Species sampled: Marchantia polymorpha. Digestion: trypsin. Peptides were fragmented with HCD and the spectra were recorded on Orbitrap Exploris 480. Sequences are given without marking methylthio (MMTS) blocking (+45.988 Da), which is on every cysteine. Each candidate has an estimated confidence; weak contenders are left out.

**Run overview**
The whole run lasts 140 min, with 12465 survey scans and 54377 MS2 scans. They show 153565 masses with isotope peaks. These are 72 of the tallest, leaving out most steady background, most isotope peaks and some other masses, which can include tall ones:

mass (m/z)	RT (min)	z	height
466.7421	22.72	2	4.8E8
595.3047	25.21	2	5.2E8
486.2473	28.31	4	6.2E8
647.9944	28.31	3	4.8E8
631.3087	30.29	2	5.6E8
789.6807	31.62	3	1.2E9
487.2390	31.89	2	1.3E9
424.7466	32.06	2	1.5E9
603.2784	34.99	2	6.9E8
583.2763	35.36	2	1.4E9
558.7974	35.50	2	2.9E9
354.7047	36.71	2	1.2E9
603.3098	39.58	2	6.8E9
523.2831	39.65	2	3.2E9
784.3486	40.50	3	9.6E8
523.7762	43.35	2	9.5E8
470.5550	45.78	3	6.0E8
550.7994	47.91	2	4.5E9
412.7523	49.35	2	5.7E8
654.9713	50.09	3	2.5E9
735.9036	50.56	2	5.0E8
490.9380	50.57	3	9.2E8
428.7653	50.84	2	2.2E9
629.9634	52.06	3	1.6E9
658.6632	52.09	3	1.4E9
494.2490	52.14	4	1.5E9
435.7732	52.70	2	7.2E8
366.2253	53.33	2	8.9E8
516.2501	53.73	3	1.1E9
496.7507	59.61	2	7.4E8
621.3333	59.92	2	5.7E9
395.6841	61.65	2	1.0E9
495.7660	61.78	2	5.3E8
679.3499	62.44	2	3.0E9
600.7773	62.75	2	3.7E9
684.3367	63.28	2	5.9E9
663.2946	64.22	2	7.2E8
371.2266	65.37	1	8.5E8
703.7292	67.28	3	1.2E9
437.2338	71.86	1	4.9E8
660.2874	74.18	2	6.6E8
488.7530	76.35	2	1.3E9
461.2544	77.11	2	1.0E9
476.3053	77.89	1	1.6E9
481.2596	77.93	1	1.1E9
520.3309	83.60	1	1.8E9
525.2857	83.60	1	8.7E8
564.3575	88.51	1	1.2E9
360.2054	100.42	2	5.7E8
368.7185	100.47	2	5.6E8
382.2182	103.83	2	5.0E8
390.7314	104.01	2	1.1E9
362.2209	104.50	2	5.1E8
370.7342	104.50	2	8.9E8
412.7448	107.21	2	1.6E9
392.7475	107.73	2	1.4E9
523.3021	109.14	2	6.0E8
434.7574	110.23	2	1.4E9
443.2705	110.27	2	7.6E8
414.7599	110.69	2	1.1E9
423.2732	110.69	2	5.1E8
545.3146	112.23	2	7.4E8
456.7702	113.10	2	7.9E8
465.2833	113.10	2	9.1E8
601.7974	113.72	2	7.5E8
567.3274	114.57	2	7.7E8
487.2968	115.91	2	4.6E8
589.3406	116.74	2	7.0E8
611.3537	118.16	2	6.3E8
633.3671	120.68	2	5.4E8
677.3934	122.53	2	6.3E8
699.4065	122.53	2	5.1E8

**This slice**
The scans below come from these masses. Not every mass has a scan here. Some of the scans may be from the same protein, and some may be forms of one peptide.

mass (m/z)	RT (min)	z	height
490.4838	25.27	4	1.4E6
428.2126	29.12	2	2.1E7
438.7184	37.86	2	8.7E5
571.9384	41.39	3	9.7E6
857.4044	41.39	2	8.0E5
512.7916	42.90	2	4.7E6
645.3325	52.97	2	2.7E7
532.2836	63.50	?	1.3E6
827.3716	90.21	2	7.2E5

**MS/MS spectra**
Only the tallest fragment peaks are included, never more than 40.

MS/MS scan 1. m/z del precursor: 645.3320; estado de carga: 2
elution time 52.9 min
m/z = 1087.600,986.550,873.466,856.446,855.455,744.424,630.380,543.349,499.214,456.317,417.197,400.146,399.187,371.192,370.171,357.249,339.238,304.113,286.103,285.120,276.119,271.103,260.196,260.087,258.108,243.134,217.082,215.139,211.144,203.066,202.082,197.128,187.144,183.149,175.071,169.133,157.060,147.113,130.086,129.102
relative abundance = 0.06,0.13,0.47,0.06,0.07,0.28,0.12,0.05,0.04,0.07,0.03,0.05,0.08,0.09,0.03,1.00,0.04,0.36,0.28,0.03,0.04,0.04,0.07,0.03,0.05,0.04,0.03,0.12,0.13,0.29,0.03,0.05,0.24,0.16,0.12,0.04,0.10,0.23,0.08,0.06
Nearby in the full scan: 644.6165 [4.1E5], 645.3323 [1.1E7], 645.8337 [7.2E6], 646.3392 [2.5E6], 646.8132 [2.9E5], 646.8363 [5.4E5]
Plausible peptides:
1. SDTLENSSVPIK, 99%
Source protein: Methylcrotonoyl-CoA carboxylase subunit alpha, mitochondrial (AXG93_3437s1140, A0A176W0T2)
Matched peaks: [(129.102, "y_1-H2O"), (130.086, "y_1-NH3"), (147.113, "y_1"), (169.133, "int VP-CO"), (175.071, "a_2"), (183.149, "int PI-CO"), (187.144, "int TL-CO"), (197.128, "int VP"), (202.082, "int NS"), (203.066, "b_2"), (211.144, "int PI"), (215.139, "int TL"), (217.082, "int DT"), (243.134, "int LE"), (260.196, "y_2"), (276.119, "a_3"), (286.103, "b_3-H2O"), (304.113, "b_3"), (339.238, "y_3-H2O"), (357.249, "y_3"), (371.192, "int SSVP"), (399.187, "b_4-H2O"), (417.197, "b_4"), (456.317, "y_4"), (543.349, "y_5"), (630.380, "y_6"), (744.424, "y_7"), (855.455, "y_8-H2O"), (856.446, "y_8-NH3"), (873.466, "y_8"), (986.550, "y_9"), (1087.600, "y_10")]

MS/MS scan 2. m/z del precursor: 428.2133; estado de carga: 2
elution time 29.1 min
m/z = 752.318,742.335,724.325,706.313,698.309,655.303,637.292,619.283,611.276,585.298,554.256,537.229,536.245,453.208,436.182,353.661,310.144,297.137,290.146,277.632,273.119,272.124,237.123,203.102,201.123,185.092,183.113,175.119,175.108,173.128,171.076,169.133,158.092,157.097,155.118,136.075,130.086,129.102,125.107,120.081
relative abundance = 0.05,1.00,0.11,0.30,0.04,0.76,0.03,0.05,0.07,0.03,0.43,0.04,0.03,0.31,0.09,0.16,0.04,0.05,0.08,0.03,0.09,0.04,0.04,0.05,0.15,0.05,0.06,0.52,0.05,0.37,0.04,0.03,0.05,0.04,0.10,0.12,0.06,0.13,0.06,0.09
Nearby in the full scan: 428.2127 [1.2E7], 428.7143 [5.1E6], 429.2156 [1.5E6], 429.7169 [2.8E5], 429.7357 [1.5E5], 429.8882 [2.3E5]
Plausible peptides:
1. LSTTYDR, 99%
Source protein: Methylcrotonoyl-CoA carboxylase subunit alpha, mitochondrial (AXG93_3437s1140, A0A176W0T2)
Matched peaks: [(136.075, "imm(Y)"), (158.092, "y_1-NH3"), (173.128, "a_2"), (175.108, "int TT-CO"), (175.119, "y_1"), (183.113, "b_2-H2O"), (185.092, "int TT-H2O"), (201.123, "b_2"), (203.102, "int TT"), (273.119, "y_2-NH3"), (277.632, "y_4++"), (290.146, "y_2"), (436.182, "y_3-NH3"), (453.208, "y_3"), (536.245, "y_4-H2O"), (537.229, "y_4-NH3"), (554.256, "y_4"), (637.292, "y_5-H2O"), (655.303, "y_5"), (724.325, "y_6-H2O"), (742.335, "y_6")]

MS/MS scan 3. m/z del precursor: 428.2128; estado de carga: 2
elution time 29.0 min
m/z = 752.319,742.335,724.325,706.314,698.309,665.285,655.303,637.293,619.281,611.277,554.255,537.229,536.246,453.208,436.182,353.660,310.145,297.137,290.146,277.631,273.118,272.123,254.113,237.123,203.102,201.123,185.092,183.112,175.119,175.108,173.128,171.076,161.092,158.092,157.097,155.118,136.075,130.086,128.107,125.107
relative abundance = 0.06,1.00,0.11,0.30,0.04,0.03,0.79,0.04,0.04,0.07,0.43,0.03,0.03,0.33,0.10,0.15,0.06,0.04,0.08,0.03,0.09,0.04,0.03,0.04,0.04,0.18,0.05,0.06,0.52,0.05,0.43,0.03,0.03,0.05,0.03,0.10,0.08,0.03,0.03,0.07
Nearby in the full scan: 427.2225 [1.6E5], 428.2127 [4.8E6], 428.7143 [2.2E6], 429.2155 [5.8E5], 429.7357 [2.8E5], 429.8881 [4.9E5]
The same precursor as scan 2 and at about the same time. Shared peaks include that scan's b_2, y_1, y_2, y_3, y_4, y_4++, y_5 and y_6.
Plausible peptides:
1. LSTTYDR, 99%
Source protein: Methylcrotonoyl-CoA carboxylase subunit alpha, mitochondrial (AXG93_3437s1140, A0A176W0T2)
Matched peaks: [(136.075, "imm(Y)"), (158.092, "y_1-NH3"), (173.128, "a_2"), (175.108, "int TT-CO"), (175.119, "y_1"), (183.112, "b_2-H2O"), (185.092, "int TT-H2O"), (201.123, "b_2"), (203.102, "int TT"), (273.118, "y_2-NH3"), (277.631, "y_4++"), (290.146, "y_2"), (436.182, "y_3-NH3"), (453.208, "y_3"), (536.246, "y_4-H2O"), (537.229, "y_4-NH3"), (554.255, "y_4"), (637.293, "y_5-H2O"), (655.303, "y_5"), (724.325, "y_6-H2O"), (742.335, "y_6")]

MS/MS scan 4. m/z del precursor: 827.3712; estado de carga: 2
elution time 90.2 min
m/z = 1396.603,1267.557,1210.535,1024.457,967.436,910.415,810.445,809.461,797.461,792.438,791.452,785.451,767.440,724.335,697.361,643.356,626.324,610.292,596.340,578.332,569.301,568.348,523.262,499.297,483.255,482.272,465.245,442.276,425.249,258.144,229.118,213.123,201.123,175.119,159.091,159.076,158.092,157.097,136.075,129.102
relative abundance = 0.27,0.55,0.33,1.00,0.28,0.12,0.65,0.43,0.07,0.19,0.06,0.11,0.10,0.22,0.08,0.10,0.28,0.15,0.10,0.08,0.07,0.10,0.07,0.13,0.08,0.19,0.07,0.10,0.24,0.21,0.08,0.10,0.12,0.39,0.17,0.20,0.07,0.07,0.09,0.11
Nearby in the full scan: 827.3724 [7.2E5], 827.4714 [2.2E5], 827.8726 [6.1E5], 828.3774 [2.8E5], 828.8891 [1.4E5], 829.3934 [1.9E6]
Plausible peptides:
1. TGVEGWGGWNSGSGFR, 99%
Source protein: Methylcrotonoyl-CoA carboxylase subunit alpha, mitochondrial (AXG93_3437s1140, A0A176W0T2)
Matched peaks: [(129.102, "int GV-CO"), (157.097, "int GV"), (158.092, "y_1-NH3"), (159.076, "b_2"), (159.091, "imm(W)"), (175.119, "y_1"), (201.123, "int VE-CO"), (229.118, "int VE"), (258.144, "b_3"), (523.262, "y_5"), (610.292, "y_6"), (724.335, "y_7"), (910.415, "y_8"), (967.436, "y_9"), (1024.457, "y_10"), (1210.535, "y_11"), (1267.557, "y_12"), (1396.603, "y_13")]

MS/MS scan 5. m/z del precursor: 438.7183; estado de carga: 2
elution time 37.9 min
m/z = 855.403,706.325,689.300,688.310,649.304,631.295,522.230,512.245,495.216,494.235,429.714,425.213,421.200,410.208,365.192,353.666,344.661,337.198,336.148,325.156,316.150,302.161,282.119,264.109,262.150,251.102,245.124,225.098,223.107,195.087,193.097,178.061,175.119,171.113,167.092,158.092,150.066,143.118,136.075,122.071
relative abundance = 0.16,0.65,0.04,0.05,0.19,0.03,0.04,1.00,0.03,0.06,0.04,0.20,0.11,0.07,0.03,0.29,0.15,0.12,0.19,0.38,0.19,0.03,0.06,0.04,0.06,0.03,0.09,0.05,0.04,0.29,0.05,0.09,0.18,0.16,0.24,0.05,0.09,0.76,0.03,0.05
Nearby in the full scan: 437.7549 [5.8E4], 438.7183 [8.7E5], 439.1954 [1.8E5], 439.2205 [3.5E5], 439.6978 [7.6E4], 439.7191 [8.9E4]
Plausible peptides:
1. LNHSYSR, 99%
Source protein: Methylcrotonoyl-CoA carboxylase subunit alpha, mitochondrial (AXG93_3437s1140, A0A176W0T2)
Matched peaks: [(136.075, "imm(Y)"), (158.092, "y_1-NH3"), (175.119, "y_1"), (223.107, "int SY-CO"), (225.098, "int HS"), (245.124, "y_2-NH3"), (251.102, "int SY"), (262.150, "y_2"), (316.150, "y_5-H2O++"), (325.156, "y_5++"), (337.198, "a_3"), (365.192, "b_3"), (425.213, "y_3"), (429.714, "precursor-H2O++"), (494.235, "y_4-H2O"), (495.216, "y_4-NH3"), (512.245, "y_4"), (631.295, "y_5-H2O"), (649.304, "y_5")]

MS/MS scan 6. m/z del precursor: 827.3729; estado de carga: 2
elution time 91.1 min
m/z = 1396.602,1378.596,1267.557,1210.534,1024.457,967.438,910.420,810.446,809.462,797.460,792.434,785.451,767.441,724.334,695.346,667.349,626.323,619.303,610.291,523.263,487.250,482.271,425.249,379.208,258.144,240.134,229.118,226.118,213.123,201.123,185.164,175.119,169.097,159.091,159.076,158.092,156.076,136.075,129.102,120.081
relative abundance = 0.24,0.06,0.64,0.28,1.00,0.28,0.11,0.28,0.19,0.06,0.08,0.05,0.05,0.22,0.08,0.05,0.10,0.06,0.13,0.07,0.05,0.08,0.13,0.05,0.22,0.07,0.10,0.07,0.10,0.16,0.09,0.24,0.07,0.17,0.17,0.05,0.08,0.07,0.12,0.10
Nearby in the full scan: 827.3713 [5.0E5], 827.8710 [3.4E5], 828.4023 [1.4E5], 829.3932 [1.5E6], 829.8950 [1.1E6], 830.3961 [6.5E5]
Same precursor as scan 4. Recurring here: that scan's y_6, y_7, y_8, y_9, y_10, y_11, y_12 and y_13.
Plausible peptides:
1. TGVEGWGGWNSGSGFR, 99%
Source protein: Methylcrotonoyl-CoA carboxylase subunit alpha, mitochondrial (AXG93_3437s1140, A0A176W0T2)
Matched peaks: [(120.081, "imm(F)"), (158.092, "y_1-NH3"), (159.076, "b_2"), (159.091, "imm(W)"), (175.119, "y_1"), (201.123, "int VE-CO"), (229.118, "int VE"), (240.134, "b_3-H2O"), (258.144, "b_3"), (379.208, "y_3"), (523.263, "y_5"), (610.291, "y_6"), (724.334, "y_7"), (910.420, "y_8"), (967.438, "y_9"), (1024.457, "y_10"), (1210.534, "y_11"), (1267.557, "y_12"), (1378.596, "y_13-H2O"), (1396.602, "y_13")]

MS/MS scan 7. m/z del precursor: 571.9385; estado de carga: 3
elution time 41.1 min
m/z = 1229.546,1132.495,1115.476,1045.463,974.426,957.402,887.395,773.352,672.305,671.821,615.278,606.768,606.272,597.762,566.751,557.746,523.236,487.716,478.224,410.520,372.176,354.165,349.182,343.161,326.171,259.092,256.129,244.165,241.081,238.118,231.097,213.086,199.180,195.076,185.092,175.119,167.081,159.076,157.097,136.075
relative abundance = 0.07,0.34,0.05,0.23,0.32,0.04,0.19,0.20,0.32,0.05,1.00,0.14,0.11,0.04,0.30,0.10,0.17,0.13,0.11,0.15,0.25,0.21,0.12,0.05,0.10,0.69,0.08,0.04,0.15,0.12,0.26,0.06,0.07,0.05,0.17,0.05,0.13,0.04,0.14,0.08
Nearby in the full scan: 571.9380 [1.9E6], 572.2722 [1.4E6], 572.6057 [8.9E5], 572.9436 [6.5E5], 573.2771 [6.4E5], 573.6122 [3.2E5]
Plausible peptides:
1. EELLPSASNTGHESSR, 99%
Source protein: Methylcrotonoyl-CoA carboxylase subunit alpha, mitochondrial (AXG93_3437s1140, A0A176W0T2)
Matched peaks: [(157.097, "int PS-CO"), (159.076, "int SA"), (167.081, "int PS-H2O"), (175.119, "y_1"), (185.092, "int PS"), (231.097, "a_2"), (238.118, "int PSA-H2O"), (241.081, "b_2-H2O"), (256.129, "int PSA"), (259.092, "b_2"), (343.161, "int PSAS"), (349.182, "y_3"), (354.165, "b_3-H2O"), (372.176, "b_3"), (478.224, "y_4"), (487.716, "y_9++"), (523.236, "y_10++"), (557.746, "y_11-H2O++"), (566.751, "y_11++"), (606.272, "y_12-H2O++"), (606.768, "y_12-NH3++"), (615.278, "y_5"), (671.821, "y_13++"), (672.305, "y_6"), (773.352, "y_7"), (887.395, "y_8"), (957.402, "y_9-NH3"), (974.426, "y_9"), (1045.463, "y_10"), (1115.476, "y_11-NH3"), (1132.495, "y_11"), (1229.546, "y_12")]

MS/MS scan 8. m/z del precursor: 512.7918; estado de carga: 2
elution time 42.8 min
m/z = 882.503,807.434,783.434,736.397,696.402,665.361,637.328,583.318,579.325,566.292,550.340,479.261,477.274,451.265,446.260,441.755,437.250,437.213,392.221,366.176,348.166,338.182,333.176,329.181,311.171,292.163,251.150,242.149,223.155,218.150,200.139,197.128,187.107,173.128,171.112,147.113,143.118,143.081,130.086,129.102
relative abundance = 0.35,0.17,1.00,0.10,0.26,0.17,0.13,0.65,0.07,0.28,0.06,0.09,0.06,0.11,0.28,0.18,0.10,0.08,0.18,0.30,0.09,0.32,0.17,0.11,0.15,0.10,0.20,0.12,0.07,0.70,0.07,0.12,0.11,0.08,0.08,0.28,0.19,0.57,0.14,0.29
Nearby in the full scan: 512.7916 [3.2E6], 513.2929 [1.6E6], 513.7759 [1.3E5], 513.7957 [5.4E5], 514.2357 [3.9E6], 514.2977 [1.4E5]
Plausible peptides:
1. AAVSIHLDAK, 99%
Source protein: Methylcrotonoyl-CoA carboxylase subunit alpha, mitochondrial (AXG93_3437s1140, A0A176W0T2)
Matched peaks: [(129.102, "y_1-H2O"), (130.086, "y_1-NH3"), (143.081, "b_2"), (143.118, "int AV-CO"), (147.113, "y_1"), (171.112, "int AV"), (187.107, "int VS"), (200.139, "y_2-H2O"), (218.150, "y_2"), (223.155, "int IH-CO"), (242.149, "b_3"), (251.150, "int IH"), (292.163, "y_5++"), (311.171, "b_4-H2O"), (329.181, "b_4"), (333.176, "y_3"), (338.182, "int SIH"), (366.176, "int HLD"), (392.221, "y_7++"), (437.213, "int HLDA"), (437.250, "int VSIH"), (441.755, "y_8++"), (446.260, "y_4"), (451.265, "int SIHL"), (477.274, "y_9++"), (479.261, "int IHLD"), (566.292, "y_5-NH3"), (579.325, "b_6"), (583.318, "y_5"), (696.402, "y_6"), (783.434, "y_7"), (807.434, "b_8"), (882.503, "y_8")]

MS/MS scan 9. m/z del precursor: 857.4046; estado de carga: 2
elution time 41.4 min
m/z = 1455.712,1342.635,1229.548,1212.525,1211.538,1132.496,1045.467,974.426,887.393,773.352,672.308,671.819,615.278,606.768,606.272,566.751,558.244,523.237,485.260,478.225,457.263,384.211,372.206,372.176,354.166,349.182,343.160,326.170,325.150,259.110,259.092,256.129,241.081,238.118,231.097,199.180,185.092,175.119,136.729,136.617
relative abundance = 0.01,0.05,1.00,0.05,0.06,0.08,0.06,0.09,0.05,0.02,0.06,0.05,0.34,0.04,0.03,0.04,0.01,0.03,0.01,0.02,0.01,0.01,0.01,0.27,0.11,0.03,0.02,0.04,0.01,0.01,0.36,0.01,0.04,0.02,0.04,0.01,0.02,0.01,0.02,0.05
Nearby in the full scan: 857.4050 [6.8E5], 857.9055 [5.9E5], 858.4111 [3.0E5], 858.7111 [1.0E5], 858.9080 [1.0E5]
Same neutral mass as scan 7, at another charge and at about the same time. Recurring here: that scan's y_8, y_9, y_10, y_10++, y_11, y_11++, y_12 and y_13++.
Plausible peptides:
1. EELLPSASNTGHESSR, 99%
Source protein: Methylcrotonoyl-CoA carboxylase subunit alpha, mitochondrial (AXG93_3437s1140, A0A176W0T2)
Matched peaks: [(175.119, "y_1"), (185.092, "int PS"), (231.097, "a_2"), (238.118, "int PSA-H2O"), (241.081, "b_2-H2O"), (256.129, "int PSA"), (259.092, "b_2"), (343.160, "int PSAS"), (349.182, "y_3"), (354.166, "b_3-H2O"), (372.176, "b_3"), (457.263, "a_4"), (478.225, "y_4"), (485.260, "b_4"), (523.237, "y_10++"), (566.751, "y_11++"), (606.272, "y_12-H2O++"), (606.768, "y_12-NH3++"), (615.278, "y_5"), (671.819, "y_13++"), (672.308, "y_6"), (773.352, "y_7"), (887.393, "y_8"), (974.426, "y_9"), (1045.467, "y_10"), (1132.496, "y_11"), (1211.538, "y_12-H2O"), (1212.525, "y_12-NH3"), (1229.548, "y_12"), (1342.635, "y_13"), (1455.712, "y_14")]

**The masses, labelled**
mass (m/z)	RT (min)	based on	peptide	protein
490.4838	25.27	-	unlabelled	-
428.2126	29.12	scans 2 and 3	LSTTYDR	Methylcrotonoyl-CoA carboxylase subunit alpha, mitochondrial (A0A176W0T2)
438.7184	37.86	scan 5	LNHSYSR	Methylcrotonoyl-CoA carboxylase subunit alpha, mitochondrial (A0A176W0T2)
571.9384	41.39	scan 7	EELLPSASNTGHESSR	Methylcrotonoyl-CoA carboxylase subunit alpha, mitochondrial (A0A176W0T2)
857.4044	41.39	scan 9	EELLPSASNTGHESSR	Methylcrotonoyl-CoA carboxylase subunit alpha, mitochondrial (A0A176W0T2)
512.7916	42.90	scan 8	AAVSIHLDAK	Methylcrotonoyl-CoA carboxylase subunit alpha, mitochondrial (A0A176W0T2)
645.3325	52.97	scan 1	SDTLENSSVPIK	Methylcrotonoyl-CoA carboxylase subunit alpha, mitochondrial (A0A176W0T2)
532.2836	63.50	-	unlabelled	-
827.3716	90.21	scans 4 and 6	TGVEGWGGWNSGSGFR	Methylcrotonoyl-CoA carboxylase subunit alpha, mitochondrial (A0A176W0T2)

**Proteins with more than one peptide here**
- Scans 1, 2, 3, 4, 5, 6, 7, 8 and 9: 6 peptides of Methylcrotonoyl-CoA carboxylase subunit alpha, mitochondrial (AXG93_3437s1140, A0A176W0T2). These scans cover residues 523-548, 574-596 and 604-622 of its 803 residues.